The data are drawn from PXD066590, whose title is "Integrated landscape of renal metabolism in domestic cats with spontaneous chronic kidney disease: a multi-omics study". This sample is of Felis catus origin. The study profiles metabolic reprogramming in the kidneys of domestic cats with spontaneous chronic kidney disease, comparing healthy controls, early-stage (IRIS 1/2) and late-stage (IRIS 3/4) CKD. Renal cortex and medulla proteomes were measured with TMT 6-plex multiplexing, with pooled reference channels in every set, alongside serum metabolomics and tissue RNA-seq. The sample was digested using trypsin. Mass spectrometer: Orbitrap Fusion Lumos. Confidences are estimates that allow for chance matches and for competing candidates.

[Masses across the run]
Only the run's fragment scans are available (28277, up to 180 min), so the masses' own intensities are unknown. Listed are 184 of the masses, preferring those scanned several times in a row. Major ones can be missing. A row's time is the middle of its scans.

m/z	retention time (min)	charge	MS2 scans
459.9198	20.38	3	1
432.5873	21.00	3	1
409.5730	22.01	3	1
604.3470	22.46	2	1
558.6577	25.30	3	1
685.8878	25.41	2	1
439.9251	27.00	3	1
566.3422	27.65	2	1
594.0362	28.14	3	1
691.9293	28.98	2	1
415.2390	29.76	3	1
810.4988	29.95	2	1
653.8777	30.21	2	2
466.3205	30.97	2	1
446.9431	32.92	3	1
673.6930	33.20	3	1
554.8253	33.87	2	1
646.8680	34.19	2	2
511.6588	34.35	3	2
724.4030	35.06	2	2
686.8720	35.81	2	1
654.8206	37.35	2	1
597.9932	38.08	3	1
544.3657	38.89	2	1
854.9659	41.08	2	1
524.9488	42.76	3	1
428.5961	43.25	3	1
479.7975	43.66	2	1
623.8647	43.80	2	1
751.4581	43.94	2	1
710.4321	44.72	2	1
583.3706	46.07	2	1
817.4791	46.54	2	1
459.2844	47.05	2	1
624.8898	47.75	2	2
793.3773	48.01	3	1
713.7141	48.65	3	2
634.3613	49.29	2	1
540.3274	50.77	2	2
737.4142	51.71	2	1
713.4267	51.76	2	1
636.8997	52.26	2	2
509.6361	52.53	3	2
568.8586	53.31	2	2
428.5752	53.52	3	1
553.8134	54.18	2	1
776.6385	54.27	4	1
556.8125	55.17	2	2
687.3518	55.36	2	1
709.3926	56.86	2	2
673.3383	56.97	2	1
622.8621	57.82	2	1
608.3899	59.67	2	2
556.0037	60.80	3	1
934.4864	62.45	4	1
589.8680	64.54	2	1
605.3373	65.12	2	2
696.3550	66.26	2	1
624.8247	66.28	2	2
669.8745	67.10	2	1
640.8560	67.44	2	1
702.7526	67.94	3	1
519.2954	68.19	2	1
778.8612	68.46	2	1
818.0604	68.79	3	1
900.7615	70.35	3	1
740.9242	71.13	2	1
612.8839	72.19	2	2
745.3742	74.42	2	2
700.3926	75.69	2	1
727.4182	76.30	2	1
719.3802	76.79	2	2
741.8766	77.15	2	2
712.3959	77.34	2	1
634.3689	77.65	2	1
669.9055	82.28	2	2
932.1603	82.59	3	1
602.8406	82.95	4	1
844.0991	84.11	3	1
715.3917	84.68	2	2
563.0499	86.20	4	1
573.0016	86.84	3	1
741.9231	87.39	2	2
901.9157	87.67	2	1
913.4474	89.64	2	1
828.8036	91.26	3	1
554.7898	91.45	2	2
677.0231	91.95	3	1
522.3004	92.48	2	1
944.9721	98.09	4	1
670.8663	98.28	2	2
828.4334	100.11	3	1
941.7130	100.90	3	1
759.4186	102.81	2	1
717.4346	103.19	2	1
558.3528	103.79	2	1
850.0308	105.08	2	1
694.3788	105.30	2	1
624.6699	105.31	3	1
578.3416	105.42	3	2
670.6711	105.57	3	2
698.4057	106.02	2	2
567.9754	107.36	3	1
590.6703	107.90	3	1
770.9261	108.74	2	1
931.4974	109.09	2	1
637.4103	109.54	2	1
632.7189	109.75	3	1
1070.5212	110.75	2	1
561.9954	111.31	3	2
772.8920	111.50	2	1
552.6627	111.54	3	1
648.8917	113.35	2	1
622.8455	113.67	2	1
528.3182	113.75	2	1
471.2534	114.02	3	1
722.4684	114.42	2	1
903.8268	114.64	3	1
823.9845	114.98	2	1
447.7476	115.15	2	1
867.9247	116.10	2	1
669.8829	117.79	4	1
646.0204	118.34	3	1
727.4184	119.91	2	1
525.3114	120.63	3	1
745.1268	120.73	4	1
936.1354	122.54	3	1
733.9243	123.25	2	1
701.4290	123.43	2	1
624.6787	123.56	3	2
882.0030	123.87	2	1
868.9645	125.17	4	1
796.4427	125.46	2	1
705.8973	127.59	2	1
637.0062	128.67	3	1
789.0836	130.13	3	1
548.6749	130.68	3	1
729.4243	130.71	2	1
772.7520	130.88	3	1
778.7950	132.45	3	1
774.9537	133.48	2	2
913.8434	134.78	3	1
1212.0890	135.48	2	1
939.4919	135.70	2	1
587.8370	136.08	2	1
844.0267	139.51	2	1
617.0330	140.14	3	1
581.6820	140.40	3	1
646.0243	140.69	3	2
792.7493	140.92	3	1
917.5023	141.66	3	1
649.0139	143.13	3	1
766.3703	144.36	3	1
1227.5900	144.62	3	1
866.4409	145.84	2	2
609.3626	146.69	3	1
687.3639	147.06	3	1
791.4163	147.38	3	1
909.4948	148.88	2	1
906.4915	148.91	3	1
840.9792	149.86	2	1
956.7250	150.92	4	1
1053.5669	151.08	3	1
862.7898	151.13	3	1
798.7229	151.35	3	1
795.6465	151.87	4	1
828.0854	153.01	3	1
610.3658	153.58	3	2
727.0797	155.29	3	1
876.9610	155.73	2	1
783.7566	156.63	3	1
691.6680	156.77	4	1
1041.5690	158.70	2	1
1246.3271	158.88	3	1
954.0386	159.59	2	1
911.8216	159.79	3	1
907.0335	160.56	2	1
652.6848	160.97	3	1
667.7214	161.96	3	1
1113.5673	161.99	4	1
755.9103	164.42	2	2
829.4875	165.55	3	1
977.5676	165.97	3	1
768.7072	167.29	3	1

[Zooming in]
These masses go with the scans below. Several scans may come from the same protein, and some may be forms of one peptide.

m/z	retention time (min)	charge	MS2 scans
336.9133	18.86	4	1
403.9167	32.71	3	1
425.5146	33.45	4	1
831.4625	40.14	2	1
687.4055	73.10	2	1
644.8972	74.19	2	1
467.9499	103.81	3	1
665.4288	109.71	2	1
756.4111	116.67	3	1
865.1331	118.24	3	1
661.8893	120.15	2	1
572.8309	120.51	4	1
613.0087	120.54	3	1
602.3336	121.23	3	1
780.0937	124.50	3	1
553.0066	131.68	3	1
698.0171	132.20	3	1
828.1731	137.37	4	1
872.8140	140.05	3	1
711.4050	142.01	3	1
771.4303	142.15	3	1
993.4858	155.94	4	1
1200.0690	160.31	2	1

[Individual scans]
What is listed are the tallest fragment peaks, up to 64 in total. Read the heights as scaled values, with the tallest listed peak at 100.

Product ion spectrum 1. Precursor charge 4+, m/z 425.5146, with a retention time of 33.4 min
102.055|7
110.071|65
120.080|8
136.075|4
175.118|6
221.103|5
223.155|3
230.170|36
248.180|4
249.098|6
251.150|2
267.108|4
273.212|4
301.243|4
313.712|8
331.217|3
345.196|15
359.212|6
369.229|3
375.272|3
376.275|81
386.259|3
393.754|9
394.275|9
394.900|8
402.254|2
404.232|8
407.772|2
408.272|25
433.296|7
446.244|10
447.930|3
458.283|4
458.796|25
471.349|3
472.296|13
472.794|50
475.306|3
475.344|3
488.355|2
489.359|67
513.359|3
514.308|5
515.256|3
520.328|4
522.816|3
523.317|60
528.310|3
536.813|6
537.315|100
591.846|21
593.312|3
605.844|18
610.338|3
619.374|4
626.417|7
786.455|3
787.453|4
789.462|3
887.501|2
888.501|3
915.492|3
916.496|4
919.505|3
Call: [+229.1629]-DLK[+229.1629]EEHLK[+229.1629] 99%
Matched peaks:
- 102.055: imm(E)
- 110.071: imm(H)
- 223.155: int. HL-CO
- 230.170: cleaved tag
- 249.098: int. EH-H2O
- 251.150: int. HL
- 267.108: int. EH
- 313.712: y3++
- 345.196: b1
- 369.229: y4-H2O++
- 376.275: y1
- 404.232: b6+++
- 408.272: b3++
- 458.283: b2
- 471.349: y2-H2O
- 472.794: b4++
- 489.359: y2
- 528.310: b5-H2O++
- 537.315: b5++
- 605.844: b6++
- 626.417: y3

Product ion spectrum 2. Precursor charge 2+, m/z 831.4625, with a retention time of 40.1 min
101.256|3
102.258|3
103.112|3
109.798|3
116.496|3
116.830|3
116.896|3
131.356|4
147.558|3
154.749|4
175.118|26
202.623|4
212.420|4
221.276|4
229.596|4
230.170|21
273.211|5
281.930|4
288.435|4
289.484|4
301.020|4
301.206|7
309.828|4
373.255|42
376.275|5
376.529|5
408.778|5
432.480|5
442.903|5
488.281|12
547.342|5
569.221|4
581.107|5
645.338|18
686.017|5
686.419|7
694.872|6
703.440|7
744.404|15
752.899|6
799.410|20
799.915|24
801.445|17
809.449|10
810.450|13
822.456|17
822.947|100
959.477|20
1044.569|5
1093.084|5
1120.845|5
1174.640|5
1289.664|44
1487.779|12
Call: [+229.1629]-AFVRPSGTEDVVR 99%
Matched peaks:
- 175.118: y1
- 230.170: cleaved tag
- 273.211: a1
- 301.206: b1
- 373.255: y3
- 488.281: y4
- 547.342: b3
- 645.338: b10++
- 686.419: b4-NH3
- 694.872: b11++
- 703.440: b4
- 744.404: b12++
- 822.456: p-H2O++
- 822.947: p-NH3++
- 959.477: y9
- 1174.640: b9
- 1289.664: b10

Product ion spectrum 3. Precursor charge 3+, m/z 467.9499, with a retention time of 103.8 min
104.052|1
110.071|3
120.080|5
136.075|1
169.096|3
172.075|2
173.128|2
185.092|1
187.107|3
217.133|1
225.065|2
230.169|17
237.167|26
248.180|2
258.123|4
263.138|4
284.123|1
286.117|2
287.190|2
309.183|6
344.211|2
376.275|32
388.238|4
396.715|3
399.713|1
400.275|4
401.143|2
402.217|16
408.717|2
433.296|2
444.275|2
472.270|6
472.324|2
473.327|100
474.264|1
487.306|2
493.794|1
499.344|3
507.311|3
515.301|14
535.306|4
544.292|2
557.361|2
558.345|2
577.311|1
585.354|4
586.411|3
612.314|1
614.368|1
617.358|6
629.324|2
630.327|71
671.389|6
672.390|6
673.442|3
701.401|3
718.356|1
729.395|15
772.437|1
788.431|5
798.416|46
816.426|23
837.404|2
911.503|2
Call: [+229.1629]-GDIDVSLPK[+229.1629] 99%
Matched peaks:
- 169.096: int. VS-H2O
- 187.107: int. VS
- 230.169: cleaved tag
- 237.167: y2++
- 287.190: b1
- 376.275: y1
- 402.217: b2
- 444.275: y6++
- 473.327: y2
- 487.306: a3
- 515.301: b3
- 586.411: y3
- 612.314: b4-H2O
- 630.327: b4
- 673.442: y4
- 701.401: a5
- 729.395: b5
- 788.431: a6
- 798.416: b6-H2O
- 816.426: b6
- 911.503: b7-H2O

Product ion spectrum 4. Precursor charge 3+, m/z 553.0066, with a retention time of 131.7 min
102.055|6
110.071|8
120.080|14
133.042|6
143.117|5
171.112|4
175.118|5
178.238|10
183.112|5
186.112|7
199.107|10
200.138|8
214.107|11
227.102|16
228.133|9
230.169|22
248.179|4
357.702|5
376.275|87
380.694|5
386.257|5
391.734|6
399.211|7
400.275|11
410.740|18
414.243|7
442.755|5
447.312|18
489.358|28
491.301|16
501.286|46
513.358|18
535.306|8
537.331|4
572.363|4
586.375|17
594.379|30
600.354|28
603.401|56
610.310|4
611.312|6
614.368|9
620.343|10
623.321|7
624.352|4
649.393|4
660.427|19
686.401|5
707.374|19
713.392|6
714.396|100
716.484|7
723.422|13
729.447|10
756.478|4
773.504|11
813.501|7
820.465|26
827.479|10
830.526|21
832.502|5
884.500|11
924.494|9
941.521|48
Call: [+229.1629]-GVDVNLGGLNLK[+229.1629] 99%
Matched peaks:
- 143.117: int. LG-CO
- 171.112: int. LG
- 200.138: int. NL-CO
- 228.133: int. NL
- 230.169: cleaved tag
- 376.275: y1
- 386.257: b2
- 489.358: y2
- 501.286: b3
- 586.375: y3-NH3
- 600.354: b4
- 603.401: y3
- 686.401: a5
- 714.396: b5
- 716.484: y4
- 756.478: y5-NH3
- 773.504: y5
- 813.501: y6-NH3
- 827.479: b6
- 830.526: y6
- 884.500: b7
- 924.494: b8-NH3
- 941.521: b8

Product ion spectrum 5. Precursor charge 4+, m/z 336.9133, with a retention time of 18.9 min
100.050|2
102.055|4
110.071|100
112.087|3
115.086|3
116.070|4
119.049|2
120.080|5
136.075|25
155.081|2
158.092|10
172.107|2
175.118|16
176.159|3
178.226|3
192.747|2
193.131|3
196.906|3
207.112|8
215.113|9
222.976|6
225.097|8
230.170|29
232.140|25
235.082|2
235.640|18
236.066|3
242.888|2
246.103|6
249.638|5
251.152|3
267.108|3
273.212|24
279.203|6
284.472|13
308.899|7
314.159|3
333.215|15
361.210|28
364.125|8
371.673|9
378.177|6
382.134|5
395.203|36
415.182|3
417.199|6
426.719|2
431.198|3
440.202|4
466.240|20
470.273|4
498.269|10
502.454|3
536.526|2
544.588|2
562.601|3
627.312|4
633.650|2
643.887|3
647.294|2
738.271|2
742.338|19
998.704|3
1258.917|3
Call: [+229.1629]-MHEDHAYGR 99%
Matched peaks:
- 102.055: imm(E)
- 110.071: imm(H)
- 112.087: imm(R-NH3)
- 136.075: imm(Y)
- 158.092: y1-NH3
- 175.118: y1
- 215.113: y2-NH3
- 230.170: cleaved tag
- 232.140: y2
- 249.638: b2++
- 267.108: int. HE
- 314.159: b3++
- 333.215: a1
- 361.210: b1
- 364.125: int. HED-H2O
- 371.673: b4++
- 378.177: y3-NH3
- 382.134: int. HED
- 395.203: y3
- 415.182: y7-H2O++
- 431.198: b5-H2O++
- 440.202: b5++
- 466.240: y4
- 470.273: a2
- 498.269: b2
- 627.312: b3
- 742.338: b4

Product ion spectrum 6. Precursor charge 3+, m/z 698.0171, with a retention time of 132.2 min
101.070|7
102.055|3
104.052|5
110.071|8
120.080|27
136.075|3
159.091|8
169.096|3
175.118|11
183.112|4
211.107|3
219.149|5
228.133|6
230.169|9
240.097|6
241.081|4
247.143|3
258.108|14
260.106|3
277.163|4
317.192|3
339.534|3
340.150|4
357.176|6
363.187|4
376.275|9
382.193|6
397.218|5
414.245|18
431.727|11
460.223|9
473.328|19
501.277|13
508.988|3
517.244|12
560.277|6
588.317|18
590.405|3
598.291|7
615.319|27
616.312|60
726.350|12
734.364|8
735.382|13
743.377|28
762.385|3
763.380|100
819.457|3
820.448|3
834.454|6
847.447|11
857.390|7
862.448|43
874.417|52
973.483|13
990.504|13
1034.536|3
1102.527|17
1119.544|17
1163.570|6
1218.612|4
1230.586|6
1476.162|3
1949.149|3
Call: [+229.1629]-DDGVFVQEVMQNSPAAR 99%
Matched peaks:
- 101.070: imm(Q)
- 102.055: imm(E)
- 104.052: imm(M)
- 120.080: imm(F)
- 169.096: int. PA
- 175.118: y1
- 219.149: int. VF-CO
- 228.133: int. VQ
- 230.169: cleaved tag
- 240.097: int. QE-H2O
- 247.143: int. VF
- 258.108: int. QE
- 260.106: int. MQ
- 317.192: y3
- 357.176: int. VQE
- 363.187: y7-H2O++
- 397.218: y4-NH3
- 414.245: y4
- 460.223: b2
- 501.277: y5
- 517.244: b3
- 588.317: a4
- 615.319: y6
- 616.312: b4
- 726.350: y7-NH3
- 735.382: a5
- 743.377: y7
- 763.380: b5
- 834.454: a6
- 857.390: y8-NH3
- 862.448: b6
- 874.417: y8
- 973.483: y9
- 990.504: b7
- 1102.527: y10
- 1119.544: b8
- 1218.612: b9
- 1230.586: y11

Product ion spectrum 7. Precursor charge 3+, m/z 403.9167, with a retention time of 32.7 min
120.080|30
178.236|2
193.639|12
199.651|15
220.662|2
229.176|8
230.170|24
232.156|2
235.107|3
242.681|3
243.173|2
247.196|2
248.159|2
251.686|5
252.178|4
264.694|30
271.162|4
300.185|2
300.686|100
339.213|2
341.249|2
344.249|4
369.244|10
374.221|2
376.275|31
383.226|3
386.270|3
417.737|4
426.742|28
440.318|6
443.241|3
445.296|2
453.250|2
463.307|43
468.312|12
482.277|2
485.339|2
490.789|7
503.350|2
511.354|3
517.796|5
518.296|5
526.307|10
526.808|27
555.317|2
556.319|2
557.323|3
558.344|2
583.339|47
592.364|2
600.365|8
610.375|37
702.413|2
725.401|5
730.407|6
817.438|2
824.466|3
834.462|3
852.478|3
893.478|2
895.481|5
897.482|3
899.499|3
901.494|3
Call: unidentified

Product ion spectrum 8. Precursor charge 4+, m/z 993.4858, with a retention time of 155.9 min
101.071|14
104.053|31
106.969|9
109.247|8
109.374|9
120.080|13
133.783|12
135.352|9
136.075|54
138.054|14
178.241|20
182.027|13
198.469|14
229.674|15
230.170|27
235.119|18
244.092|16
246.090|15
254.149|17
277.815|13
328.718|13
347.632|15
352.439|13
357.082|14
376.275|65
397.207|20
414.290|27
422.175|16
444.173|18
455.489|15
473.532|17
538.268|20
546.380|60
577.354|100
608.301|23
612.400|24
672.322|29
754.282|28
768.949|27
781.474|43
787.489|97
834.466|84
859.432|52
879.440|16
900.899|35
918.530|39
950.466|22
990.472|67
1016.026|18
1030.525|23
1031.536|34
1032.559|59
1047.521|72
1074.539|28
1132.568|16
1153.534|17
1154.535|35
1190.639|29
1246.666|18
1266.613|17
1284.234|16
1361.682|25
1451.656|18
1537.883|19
Call: [+229.1629]-ALYPLMNVDDLYGTLYVPHDGTMDPAGTC[+57.0215]TALTR 90%
Matched peaks:
- 104.053: imm(M)
- 136.075: imm(Y)
- 230.170: cleaved tag
- 414.290: b2
- 444.173: int. NVDD
- 577.354: b3
- 787.489: b5
- 879.440: y8
- 900.899: y17++
- 918.530: b6
- 950.466: y9
- 1047.521: y10
- 1246.666: b9
- 1361.682: b10
- 1451.656: y14

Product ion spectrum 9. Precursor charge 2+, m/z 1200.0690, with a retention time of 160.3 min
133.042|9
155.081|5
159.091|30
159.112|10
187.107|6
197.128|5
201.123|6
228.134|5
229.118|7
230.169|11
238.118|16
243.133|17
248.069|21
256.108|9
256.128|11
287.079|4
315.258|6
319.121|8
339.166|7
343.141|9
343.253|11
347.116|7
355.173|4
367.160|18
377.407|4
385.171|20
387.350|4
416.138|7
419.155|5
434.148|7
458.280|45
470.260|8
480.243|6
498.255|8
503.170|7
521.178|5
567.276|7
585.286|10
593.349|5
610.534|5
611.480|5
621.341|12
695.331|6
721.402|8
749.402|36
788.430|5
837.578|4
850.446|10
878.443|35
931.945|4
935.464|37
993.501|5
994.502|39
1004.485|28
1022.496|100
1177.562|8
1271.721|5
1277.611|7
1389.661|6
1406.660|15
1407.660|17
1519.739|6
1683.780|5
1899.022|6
Call: [+229.1629]-LDYQEGSPGTEISC[+57.0215]WSVEL 99%
Matched peaks:
- 133.042: imm(C(cam))
- 155.081: int. PG
- 159.091: imm(W)
- 159.112: int. SV-CO
- 187.107: int. SV
- 201.123: int. IS
- 229.118: int. VE
- 230.169: cleaved tag
- 238.118: int. PGT-H2O
- 243.133: y2-H2O
- 248.069: int. SC[+57.0215]
- 256.128: int. PGT
- 315.258: a1
- 319.121: int. C[+57.0215]W-CO
- 343.253: b1
- 347.116: int. C[+57.0215]W
- 385.171: int. PGTE
- 416.138: int. SC[+57.0215]W-H2O
- 434.148: int. SC[+57.0215]W
- 458.280: b2
- 498.255: int. PGTEI
- 521.178: int. SC[+57.0215]WS
- 585.286: int. PGTEIS
- 593.349: a3
- 621.341: b3
- 721.402: a4
- 749.402: b4
- 850.446: a5
- 878.443: b5
- 935.464: b6
- 994.502: a7
- 1004.485: b7-H2O
- 1022.496: b7
- 1277.611: b10
- 1406.660: b11
- 1407.660: b11 M+1
- 1519.739: b12

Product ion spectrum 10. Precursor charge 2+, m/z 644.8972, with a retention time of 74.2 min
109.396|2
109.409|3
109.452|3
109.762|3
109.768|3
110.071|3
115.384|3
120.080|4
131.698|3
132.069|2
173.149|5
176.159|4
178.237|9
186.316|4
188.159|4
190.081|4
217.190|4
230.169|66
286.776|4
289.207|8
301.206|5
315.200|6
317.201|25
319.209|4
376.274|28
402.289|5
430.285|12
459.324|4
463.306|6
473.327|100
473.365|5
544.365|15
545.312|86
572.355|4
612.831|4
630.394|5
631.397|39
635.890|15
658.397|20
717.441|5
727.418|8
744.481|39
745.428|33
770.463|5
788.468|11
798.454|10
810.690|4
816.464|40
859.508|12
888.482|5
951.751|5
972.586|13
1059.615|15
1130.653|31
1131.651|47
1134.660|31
Call: [+229.1629]-SLDISAPK[+229.1629] 99%
Matched peaks:
- 230.169: cleaved tag
- 289.207: a1
- 317.201: b1
- 376.274: y1
- 402.289: a2
- 430.285: b2
- 473.327: y2
- 544.365: y3
- 545.312: b3
- 631.397: y4
- 635.890: p-H2O++
- 658.397: b4
- 727.418: b5-H2O
- 744.481: y5
- 745.428: b5
- 788.468: a6
- 798.454: b6-H2O
- 816.464: b6
- 859.508: y6
- 972.586: y7

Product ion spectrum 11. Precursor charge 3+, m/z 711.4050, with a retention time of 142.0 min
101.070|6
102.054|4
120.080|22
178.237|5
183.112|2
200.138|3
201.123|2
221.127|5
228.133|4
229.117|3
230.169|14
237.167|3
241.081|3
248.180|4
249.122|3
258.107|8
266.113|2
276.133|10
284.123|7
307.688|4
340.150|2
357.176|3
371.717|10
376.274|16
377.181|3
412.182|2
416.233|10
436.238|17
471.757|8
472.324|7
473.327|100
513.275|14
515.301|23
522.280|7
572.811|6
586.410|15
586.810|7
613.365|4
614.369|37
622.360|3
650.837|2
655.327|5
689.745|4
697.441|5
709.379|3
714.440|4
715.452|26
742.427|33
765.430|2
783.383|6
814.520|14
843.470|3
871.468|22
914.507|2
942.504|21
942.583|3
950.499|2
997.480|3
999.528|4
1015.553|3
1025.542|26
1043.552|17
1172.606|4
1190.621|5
Call: [+229.1629]-ADVVQEATFQVELPK[+229.1629] 99%
Matched peaks:
- 101.070: imm(Q)
- 102.054: imm(E)
- 120.080: imm(F)
- 200.138: int. VQ-CO
- 201.123: int. VE-CO
- 221.127: int. TF-CO
- 228.133: int. VQ
- 229.117: int. VE
- 230.169: cleaved tag
- 237.167: y2++
- 249.122: int. TF
- 258.107: int. QE
- 276.133: int. FQ
- 357.176: int. VQE
- 376.274: y1
- 377.181: int. TFQ
- 416.233: b2
- 473.327: y2
- 515.301: b3
- 586.410: y3
- 614.369: b4
- 622.360: y9-H2O++
- 697.441: y4-H2O
- 715.452: y4
- 742.427: b5
- 814.520: y5
- 843.470: a6
- 871.468: b6
- 914.507: a7
- 942.504: b7
- 942.583: y6
- 1015.553: a8
- 1025.542: b8-H2O
- 1043.552: b8
- 1172.606: b9-H2O
- 1190.621: b9

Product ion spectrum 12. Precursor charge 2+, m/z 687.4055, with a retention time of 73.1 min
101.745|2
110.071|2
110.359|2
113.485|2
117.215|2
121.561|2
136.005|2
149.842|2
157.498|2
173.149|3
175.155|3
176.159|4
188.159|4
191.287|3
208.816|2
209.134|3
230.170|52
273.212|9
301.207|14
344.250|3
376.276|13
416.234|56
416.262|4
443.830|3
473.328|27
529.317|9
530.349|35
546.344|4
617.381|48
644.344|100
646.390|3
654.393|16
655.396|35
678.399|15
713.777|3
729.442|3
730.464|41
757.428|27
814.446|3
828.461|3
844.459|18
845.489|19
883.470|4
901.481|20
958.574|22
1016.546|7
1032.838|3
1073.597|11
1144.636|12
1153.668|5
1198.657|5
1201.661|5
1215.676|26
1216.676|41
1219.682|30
Call: [+229.1629]-ADIDISGPK[+229.1629] 50%; or [+229.1629]-ADIDLSGPK[+229.1629] 50%
Leucine and isoleucine cannot be told apart here.
Matched peaks for the leading candidate:
- 230.170: cleaved tag
- 273.212: a1
- 301.207: b1
- 376.276: y1
- 416.234: b2
- 473.328: y2
- 529.317: b3
- 530.349: y3
- 617.381: y4
- 644.344: b4
- 678.399: p-H2O++
- 730.464: y5
- 757.428: b5
- 828.461: y6-NH3
- 844.459: b6
- 845.489: y6
- 883.470: b7-H2O
- 901.481: b7
- 958.574: y7
- 1073.597: y8

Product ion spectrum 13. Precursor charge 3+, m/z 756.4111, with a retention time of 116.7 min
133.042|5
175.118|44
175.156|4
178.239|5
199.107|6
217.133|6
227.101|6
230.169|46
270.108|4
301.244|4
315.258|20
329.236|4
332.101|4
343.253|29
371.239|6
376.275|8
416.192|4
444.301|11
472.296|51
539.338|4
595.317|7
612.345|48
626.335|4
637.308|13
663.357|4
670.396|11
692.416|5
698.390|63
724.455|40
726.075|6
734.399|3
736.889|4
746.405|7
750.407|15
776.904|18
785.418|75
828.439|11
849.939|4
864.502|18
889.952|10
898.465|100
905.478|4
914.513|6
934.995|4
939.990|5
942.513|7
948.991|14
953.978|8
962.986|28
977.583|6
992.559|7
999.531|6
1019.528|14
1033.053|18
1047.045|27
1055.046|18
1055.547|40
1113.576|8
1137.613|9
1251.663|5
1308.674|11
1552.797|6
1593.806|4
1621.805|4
Call: [+229.1629]-IEPEPFGNC[+57.0215]LLRPGSPVR 99%
Matched peaks:
- 133.042: imm(C(cam))
- 175.118: y1
- 199.107: int. EP-CO
- 227.101: int. EP
- 230.169: cleaved tag
- 315.258: a1
- 332.101: int. GNC[+57.0215]
- 343.253: b1
- 371.239: y3
- 416.192: int. PFGN
- 444.301: a2
- 472.296: b2
- 595.317: y6-NH3
- 612.345: y6
- 626.335: y11-NH3++
- 663.357: y12++
- 670.396: a4
- 698.390: b4
- 736.889: y13++
- 750.407: p-H2O+++
- 776.904: y14-NH3++
- 785.418: y14++
- 828.439: b12++
- 849.939: y15++
- 864.502: y8-NH3
- 889.952: y16-NH3++
- 898.465: y16++
- 905.478: b14++
- 914.513: a6
- 939.990: b15-H2O++
- 942.513: b6
- 948.991: b15++
- 953.978: y17-H2O++
- 962.986: y17++
- 977.583: y9-NH3
- 999.531: b7
- 1047.045: b17++
- 1113.576: b8
- 1137.613: y10-NH3
- 1251.663: y11-NH3
- 1308.674: y12-NH3
- 1552.797: y14-NH3

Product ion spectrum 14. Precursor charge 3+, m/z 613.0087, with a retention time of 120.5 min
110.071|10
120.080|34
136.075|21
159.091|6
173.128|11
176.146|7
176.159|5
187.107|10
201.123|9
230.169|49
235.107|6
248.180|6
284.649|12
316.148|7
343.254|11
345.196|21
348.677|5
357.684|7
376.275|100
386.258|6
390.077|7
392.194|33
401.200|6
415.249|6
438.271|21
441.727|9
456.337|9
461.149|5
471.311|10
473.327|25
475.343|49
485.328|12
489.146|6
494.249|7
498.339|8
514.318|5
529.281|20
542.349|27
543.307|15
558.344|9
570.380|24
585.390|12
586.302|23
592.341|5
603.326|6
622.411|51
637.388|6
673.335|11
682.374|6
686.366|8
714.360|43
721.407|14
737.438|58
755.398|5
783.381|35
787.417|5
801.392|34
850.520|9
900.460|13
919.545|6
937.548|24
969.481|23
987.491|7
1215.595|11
Call: [+229.1629]-DPSGQSVSLDFVK[+229.1629] 99%
Matched peaks:
- 120.080: imm(F)
- 173.128: int. SL-CO
- 187.107: int. SV
- 201.123: int. SL
- 230.169: cleaved tag
- 316.148: int. SLD
- 345.196: b1
- 376.275: y1
- 475.343: y2
- 529.281: b3
- 586.302: b4
- 622.411: y3
- 686.366: a5
- 714.360: b5
- 737.438: y4
- 783.381: b6-H2O
- 801.392: b6
- 850.520: y5
- 900.460: b7
- 919.545: y6-H2O
- 937.548: y6
- 969.481: b8-H2O
- 987.491: b8
- 1215.595: b10

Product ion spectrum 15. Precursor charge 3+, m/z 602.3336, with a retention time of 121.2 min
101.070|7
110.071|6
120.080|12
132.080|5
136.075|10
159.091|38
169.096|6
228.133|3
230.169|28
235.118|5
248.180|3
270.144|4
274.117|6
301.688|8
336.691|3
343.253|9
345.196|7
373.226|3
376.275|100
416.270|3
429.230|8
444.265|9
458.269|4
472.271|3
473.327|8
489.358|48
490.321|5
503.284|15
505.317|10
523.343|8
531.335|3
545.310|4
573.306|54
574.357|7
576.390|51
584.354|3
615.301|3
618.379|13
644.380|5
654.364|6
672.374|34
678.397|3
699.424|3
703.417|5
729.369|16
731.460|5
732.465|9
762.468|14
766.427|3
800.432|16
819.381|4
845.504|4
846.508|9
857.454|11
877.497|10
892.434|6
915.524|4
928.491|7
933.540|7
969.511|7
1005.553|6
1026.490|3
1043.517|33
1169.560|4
Call: [+229.1629]-DVEVQGADWSLK[+229.1629] 99%
Matched peaks:
- 101.070: imm(Q)
- 159.091: imm(W)
- 228.133: int. VQ
- 230.169: cleaved tag
- 274.117: int. WS
- 345.196: b1
- 373.226: y4-NH3++
- 376.275: y1
- 416.270: a2
- 444.265: b2
- 489.358: y2
- 503.284: y7++
- 545.310: a3
- 573.306: b3
- 576.390: y3
- 644.380: a4
- 654.364: b4-H2O
- 672.374: b4
- 762.468: y4
- 800.432: b5
- 857.454: b6
- 877.497: y5
- 928.491: b7
- 1005.553: y7
- 1026.490: b8-NH3
- 1043.517: b8

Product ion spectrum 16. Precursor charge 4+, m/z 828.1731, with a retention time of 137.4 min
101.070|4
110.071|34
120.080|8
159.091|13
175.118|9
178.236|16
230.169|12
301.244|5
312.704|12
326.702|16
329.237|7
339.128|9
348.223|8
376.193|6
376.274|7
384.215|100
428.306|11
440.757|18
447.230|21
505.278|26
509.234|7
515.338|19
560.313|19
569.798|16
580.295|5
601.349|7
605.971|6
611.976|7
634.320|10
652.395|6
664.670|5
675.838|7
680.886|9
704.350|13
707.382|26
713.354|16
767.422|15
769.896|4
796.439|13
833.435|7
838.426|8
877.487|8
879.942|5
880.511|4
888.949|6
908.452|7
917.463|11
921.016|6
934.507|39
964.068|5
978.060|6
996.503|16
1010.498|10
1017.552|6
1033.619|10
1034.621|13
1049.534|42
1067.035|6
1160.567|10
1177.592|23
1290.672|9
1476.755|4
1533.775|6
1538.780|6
Call: [+229.1629]-VVSHDLEEETGLHTGWIQN[+0.9840]GGLFIASNR 99%
Matched peaks:
- 101.070: imm(Q)
- 110.071: imm(H)
- 120.080: imm(F)
- 159.091: imm(W)
- 175.118: y1
- 230.169: cleaved tag
- 301.244: a1
- 326.702: b4++
- 329.237: b1
- 376.193: y3
- 384.215: b5++
- 428.306: b2
- 440.757: b6++
- 447.230: y4
- 505.278: b7++
- 515.338: b3
- 560.313: y5
- 569.798: b8++
- 580.295: y11-H2O++
- 611.976: b15+++
- 634.320: b9++
- 652.395: b4
- 675.838: b10-H2O++
- 704.350: b11-H2O++
- 707.382: y6
- 713.354: b11++
- 767.422: b5
- 769.896: b12++
- 838.426: b13++
- 877.487: y8
- 879.942: b14-H2O++
- 880.511: b6
- 888.949: b14++
- 908.452: b15-H2O++
- 917.463: b15++
- 934.507: y9
- 1010.498: b16++
- 1049.534: y10
- 1067.035: b17++
- 1160.567: y11-NH3
- 1177.592: y11
- 1290.672: y12
- 1476.755: y13
- 1533.775: y14
- 1538.780: b12

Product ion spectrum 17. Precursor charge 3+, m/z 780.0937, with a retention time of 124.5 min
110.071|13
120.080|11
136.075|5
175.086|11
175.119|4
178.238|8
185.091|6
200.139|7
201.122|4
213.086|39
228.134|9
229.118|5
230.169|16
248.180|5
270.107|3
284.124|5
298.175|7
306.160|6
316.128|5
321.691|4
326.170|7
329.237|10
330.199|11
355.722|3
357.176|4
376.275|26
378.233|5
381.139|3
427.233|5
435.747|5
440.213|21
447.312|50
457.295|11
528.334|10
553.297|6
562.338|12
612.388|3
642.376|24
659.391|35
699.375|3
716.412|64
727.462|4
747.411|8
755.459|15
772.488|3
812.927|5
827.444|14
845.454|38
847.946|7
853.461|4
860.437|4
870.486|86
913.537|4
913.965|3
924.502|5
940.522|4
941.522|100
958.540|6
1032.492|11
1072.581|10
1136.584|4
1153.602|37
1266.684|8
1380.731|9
Call: [+229.1629]-VQANLDAPDINIEGPDAK[+229.1629] 99%
Matched peaks:
- 185.091: int. PD-CO
- 200.139: int. NL-CO
- 201.122: int. LD-CO
- 213.086: int. PD
- 228.134: int. NL
- 229.118: int. LD
- 230.169: cleaved tag
- 270.107: int. GPD
- 284.124: int. DAP
- 326.170: int. PDI
- 329.237: b1
- 330.199: y4++
- 357.176: int. NIE
- 376.275: y1
- 440.213: int. PDIN
- 447.312: y2
- 457.295: b2
- 528.334: b3
- 553.297: int. PDINI
- 562.338: y3
- 642.376: b4
- 659.391: y4
- 699.375: y11++
- 716.412: y5
- 727.462: a5
- 755.459: b5
- 827.444: y6-H2O
- 845.454: y6
- 853.461: b6-NH3
- 870.486: b6
- 924.502: b7-NH3
- 940.522: y7-H2O
- 941.522: b7
- 958.540: y7
- 1072.581: y8
- 1136.584: b9-NH3
- 1153.602: b9
- 1266.684: b10
- 1380.731: b11

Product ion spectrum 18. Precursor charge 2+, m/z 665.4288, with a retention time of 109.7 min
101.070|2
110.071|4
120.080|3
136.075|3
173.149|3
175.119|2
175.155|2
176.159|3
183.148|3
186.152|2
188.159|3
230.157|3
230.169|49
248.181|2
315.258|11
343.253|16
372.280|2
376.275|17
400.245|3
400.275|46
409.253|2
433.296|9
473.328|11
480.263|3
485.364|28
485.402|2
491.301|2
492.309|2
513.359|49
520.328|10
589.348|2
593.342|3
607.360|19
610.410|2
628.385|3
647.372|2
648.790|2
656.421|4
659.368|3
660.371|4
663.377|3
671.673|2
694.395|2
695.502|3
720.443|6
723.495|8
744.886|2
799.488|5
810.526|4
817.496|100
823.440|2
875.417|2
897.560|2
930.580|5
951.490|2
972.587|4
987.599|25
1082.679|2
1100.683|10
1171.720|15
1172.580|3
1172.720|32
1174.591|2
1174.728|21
Call: [+229.1629]-LGLPLSSGK[+229.1629] 99%
Matched peaks:
- 230.169: cleaved tag
- 315.258: a1
- 343.253: b1
- 372.280: a2
- 376.275: y1
- 400.245: y6-H2O++
- 400.275: b2
- 409.253: y6++
- 433.296: y2
- 485.364: a3
- 513.359: b3
- 520.328: y3
- 589.348: y4-H2O
- 607.360: y4
- 610.410: b4
- 656.421: p-H2O++
- 695.502: a5
- 720.443: y5
- 723.495: b5
- 799.488: y6-H2O
- 810.526: b6
- 817.496: y6
- 897.560: b7
- 930.580: y7
- 987.599: y8

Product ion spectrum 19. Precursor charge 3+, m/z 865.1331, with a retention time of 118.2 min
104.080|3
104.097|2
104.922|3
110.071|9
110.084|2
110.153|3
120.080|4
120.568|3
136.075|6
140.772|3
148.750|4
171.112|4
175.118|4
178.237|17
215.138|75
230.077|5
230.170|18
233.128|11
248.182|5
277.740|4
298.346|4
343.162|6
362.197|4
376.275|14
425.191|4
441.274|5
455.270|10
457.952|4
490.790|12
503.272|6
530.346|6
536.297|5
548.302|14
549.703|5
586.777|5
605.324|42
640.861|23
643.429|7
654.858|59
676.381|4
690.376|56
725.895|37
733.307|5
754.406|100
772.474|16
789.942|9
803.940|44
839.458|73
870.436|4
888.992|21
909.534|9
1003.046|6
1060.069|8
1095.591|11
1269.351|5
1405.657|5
Call: TK[+229.1629]AIEHADGGVAAGVAVLDNPYPV 99%
Matched peaks:
- 110.071: imm(H)
- 136.075: imm(Y)
- 171.112: int. VA
- 215.138: y2
- 230.077: int. DN
- 230.170: cleaved tag
- 343.162: int. LDN
- 455.270: b6++
- 490.790: b7++
- 530.346: b3
- 548.302: b8++
- 605.324: b10++
- 643.429: b4
- 654.858: b11++
- 690.376: b12++
- 725.895: b13++
- 754.406: b14++
- 772.474: b5
- 803.940: b15++
- 839.458: b16++
- 888.992: b17++
- 909.534: b6
- 1003.046: b19++
- 1060.069: b20++
- 1095.591: b8

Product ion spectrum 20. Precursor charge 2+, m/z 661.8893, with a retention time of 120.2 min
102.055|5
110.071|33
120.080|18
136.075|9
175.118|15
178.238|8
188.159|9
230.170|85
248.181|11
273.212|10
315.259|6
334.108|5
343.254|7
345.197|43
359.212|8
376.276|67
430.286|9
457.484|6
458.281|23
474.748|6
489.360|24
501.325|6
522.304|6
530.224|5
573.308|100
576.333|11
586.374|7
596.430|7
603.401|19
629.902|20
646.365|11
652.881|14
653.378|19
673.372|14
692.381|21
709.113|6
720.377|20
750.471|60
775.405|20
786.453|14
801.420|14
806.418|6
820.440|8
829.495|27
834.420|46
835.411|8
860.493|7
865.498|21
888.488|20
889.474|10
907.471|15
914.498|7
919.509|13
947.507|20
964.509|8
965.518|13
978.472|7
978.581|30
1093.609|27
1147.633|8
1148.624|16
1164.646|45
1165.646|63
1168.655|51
Call: [+229.1629]-DLDFNLK[+229.1629] 99%
Matched peaks:
- 120.080: imm(F)
- 230.170: cleaved tag
- 345.197: b1
- 376.276: y1
- 430.286: a2
- 458.281: b2
- 489.360: y2
- 573.308: b3
- 586.374: y3-NH3
- 603.401: y3
- 652.881: p-H2O++
- 653.378: p-NH3++
- 692.381: a4
- 720.377: b4
- 750.471: y4
- 834.420: b5
- 865.498: y5
- 919.509: a6
- 947.507: b6
- 978.581: y6

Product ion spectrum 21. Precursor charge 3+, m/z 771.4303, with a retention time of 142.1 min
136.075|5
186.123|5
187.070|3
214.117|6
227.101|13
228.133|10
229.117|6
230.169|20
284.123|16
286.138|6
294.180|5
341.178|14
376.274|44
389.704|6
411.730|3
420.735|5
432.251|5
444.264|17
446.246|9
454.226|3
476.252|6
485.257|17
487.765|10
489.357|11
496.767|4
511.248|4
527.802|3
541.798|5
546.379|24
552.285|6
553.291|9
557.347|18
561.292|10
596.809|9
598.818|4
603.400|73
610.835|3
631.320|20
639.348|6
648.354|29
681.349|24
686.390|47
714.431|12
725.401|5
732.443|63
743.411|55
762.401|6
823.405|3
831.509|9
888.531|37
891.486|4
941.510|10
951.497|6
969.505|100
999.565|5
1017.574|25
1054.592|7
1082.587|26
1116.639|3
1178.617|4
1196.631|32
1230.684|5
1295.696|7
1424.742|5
Call: [+229.1629]-VDIEGPEINVEGVEGGLK[+229.1629] 99%
Matched peaks:
- 186.123: int. NV-CO
- 187.070: int. EG
- 214.117: int. NV
- 227.101: int. PE
- 228.133: int. IN
- 229.117: int. DI
- 230.169: cleaved tag
- 284.123: int. EGP
- 286.138: int. VEG
- 376.274: y1
- 444.264: b2
- 454.226: int. PEIN
- 489.357: y2
- 546.379: y3
- 557.347: b3
- 603.400: y4
- 686.390: b4
- 714.431: y5-H2O
- 725.401: b5-H2O
- 732.443: y5
- 743.411: b5
- 831.509: y6
- 888.531: y7
- 941.510: a7
- 951.497: b7-H2O
- 969.505: b7
- 999.565: y8-H2O
- 1017.574: y8
- 1054.592: a8
- 1082.587: b8
- 1116.639: y9
- 1178.617: b9-H2O
- 1196.631: b9
- 1230.684: y10
- 1295.696: b10
- 1424.742: b11

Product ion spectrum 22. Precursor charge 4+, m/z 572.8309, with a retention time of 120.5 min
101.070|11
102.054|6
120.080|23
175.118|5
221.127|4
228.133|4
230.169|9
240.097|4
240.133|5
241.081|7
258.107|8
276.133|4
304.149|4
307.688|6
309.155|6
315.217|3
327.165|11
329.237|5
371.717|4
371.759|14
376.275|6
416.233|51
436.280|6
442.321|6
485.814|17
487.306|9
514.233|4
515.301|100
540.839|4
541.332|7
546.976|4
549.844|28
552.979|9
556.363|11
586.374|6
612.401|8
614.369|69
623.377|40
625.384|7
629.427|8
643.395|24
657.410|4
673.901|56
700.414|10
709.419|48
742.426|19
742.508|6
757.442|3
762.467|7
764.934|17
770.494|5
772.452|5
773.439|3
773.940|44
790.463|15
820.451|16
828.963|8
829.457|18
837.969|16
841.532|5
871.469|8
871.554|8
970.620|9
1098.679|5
Relative to scan 11, the neutral mass is about 156.10 Da heavier. Shared peaks include scan 11's b2, b3, b4, b5 and b6. Shifted by that mass, divided by the ion's charge: that scan's y2 to 629.427 (y3 here), y2++ to 315.217 (y3++ here), y3 to 742.508 (y4 here), y4 to 871.554 (y5 here), y5 to 970.620 (y6 here).
Call: [+229.1629]-ADVVQEATFQVELPK[+229.1629]R 99%
Matched peaks:
- 101.070: imm(Q)
- 102.054: imm(E)
- 120.080: imm(F)
- 175.118: y1
- 228.133: int. VQ
- 230.169: cleaved tag
- 240.097: int. QE-H2O
- 258.107: int. QE
- 276.133: int. FQ
- 315.217: y3++
- 371.759: y4++
- 416.233: b2
- 436.280: y5++
- 485.814: y6++
- 487.306: a3
- 515.301: b3
- 540.839: y7-H2O++
- 541.332: y7-NH3++
- 549.844: y7++
- 586.374: a4
- 612.401: y3-NH3
- 614.369: b4
- 623.377: y8++
- 629.427: y3
- 673.901: y9++
- 700.414: y10-H2O++
- 709.419: y10++
- 742.426: b5
- 742.508: y4
- 764.934: y11-H2O++
- 773.940: y11++
- 828.963: y12-H2O++
- 829.457: y12-NH3++
- 837.969: y12++
- 871.469: b6
- 871.554: y5
- 970.620: y6
- 1098.679: y7

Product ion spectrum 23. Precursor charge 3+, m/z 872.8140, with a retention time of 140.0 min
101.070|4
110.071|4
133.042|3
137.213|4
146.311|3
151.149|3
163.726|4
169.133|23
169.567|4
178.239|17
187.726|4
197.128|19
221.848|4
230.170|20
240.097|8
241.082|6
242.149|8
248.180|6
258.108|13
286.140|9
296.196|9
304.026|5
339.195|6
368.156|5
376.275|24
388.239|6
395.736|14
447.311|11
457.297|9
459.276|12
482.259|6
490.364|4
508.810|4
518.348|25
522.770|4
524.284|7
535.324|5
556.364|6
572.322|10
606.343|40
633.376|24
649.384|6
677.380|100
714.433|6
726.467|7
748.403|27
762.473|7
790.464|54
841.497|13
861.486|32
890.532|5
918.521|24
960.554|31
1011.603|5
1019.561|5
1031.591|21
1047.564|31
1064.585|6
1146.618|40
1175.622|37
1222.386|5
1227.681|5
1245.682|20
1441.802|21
Call: [+229.1629]-ASAFALQEQPVVN[+0.9840]AVIDDAAK[+229.1629] 99%
Matched peaks:
- 101.070: imm(Q)
- 169.133: int. PV-CO
- 197.128: int. PV
- 230.170: cleaved tag
- 240.097: int. QE-H2O
- 242.149: int. LQ
- 258.108: int. QE
- 286.140: int. VN[+0.9840]A
- 296.196: int. PVV
- 376.275: y1
- 388.239: b2
- 447.311: y2
- 459.276: b3
- 482.259: int. PVVN[+0.9840]A
- 518.348: y3
- 606.343: b4
- 633.376: y4
- 649.384: a5
- 677.380: b5
- 748.403: y5
- 762.473: a6
- 790.464: b6
- 861.486: y6
- 890.532: a7
- 918.521: b7
- 960.554: y7
- 1031.591: y8
- 1047.564: b8
- 1146.618: y9
- 1175.622: b9
- 1227.681: y10-H2O
- 1245.682: y10
- 1441.802: y12

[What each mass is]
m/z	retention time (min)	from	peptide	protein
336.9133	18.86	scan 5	[+229.1629]-MHEDHAYGR	SARDH
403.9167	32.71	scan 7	unassigned	-
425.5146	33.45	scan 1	[+229.1629]-DLK[+229.1629]EEHLK[+229.1629]	CBR4
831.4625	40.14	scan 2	[+229.1629]-AFVRPSGTEDVVR	PGM3
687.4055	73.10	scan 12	[+229.1629]-ADIDISGPK[+229.1629] (I or L uncertain)	AHNAK
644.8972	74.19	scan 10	[+229.1629]-SLDISAPK[+229.1629]	AHNAK
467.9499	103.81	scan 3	[+229.1629]-GDIDVSLPK[+229.1629]	AHNAK
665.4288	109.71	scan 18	[+229.1629]-LGLPLSSGK[+229.1629]	Sulfurtransferase (A0ABI7XSB2)
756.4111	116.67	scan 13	[+229.1629]-IEPEPFGNC[+57.0215]LLRPGSPVR	GSS
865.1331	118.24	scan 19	TK[+229.1629]AIEHADGGVAAGVAVLDNPYPV	GSS
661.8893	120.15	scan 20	[+229.1629]-DLDFNLK[+229.1629]	AHNAK
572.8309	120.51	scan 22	[+229.1629]-ADVVQEATFQVELPK[+229.1629]R	ITIH4
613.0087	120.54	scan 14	[+229.1629]-DPSGQSVSLDFVK[+229.1629]	SARDH
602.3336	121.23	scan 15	[+229.1629]-DVEVQGADWSLK[+229.1629]	AHNAK
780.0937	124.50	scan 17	[+229.1629]-VQANLDAPDINIEGPDAK[+229.1629]	AHNAK
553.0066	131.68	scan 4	[+229.1629]-GVDVNLGGLNLK[+229.1629]	AHNAK
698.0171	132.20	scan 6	[+229.1629]-DDGVFVQEVMQNSPAAR	AHNAK
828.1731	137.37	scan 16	[+229.1629]-VVSHDLEEETGLHTGWIQN[+0.9840]GGLFIASNR	SARDH
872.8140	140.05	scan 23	[+229.1629]-ASAFALQEQPVVN[+0.9840]AVIDDAAK[+229.1629]	DLST
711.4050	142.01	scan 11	[+229.1629]-ADVVQEATFQVELPK[+229.1629]	ITIH4
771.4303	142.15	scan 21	[+229.1629]-VDIEGPEINVEGVEGGLK[+229.1629]	AHNAK
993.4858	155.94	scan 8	[+229.1629]-ALYPLMNVDDLYGTLYVPHDGTMDPAGTC[+57.0215]TALTR	SARDH
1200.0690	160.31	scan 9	[+229.1629]-LDYQEGSPGTEISC[+57.0215]WSVEL	ITIH4

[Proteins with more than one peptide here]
- Scans 3, 4, 6, 10, 12, 15, 17, 20 and 21: 9 peptides of PDZ domain-containing protein (AHNAK, A0ABI8ARC1). These scans cover residues 30-46, 1112-1123, 1151-1159, 3497-3514, 3546-3554, 4376-4382, 4767-4774, 5023-5040 and 5297-5308 of its 5751 residues.
- Scans 5, 8, 14 and 16: 4 peptides of Sarcosine dehydrogenase (SARDH, A0ABI7VTS0). These scans cover residues 202-229, 259-292, 602-610 and 942-954 of its 988 residues.
- Scans 9, 11 and 22: 3 peptides of Inter-alpha-trypsin inhibitor heavy chain 4 (ITIH4, A0ABI7XZM6). These scans cover residues 116-131 and 970-988 of its 988 residues.
- Scans 13 and 19: 2 peptides of Glutathione synthetase (GSS, A0ABI8A7W8). These scans cover residues 401-418 and 483-506 of its 506 residues.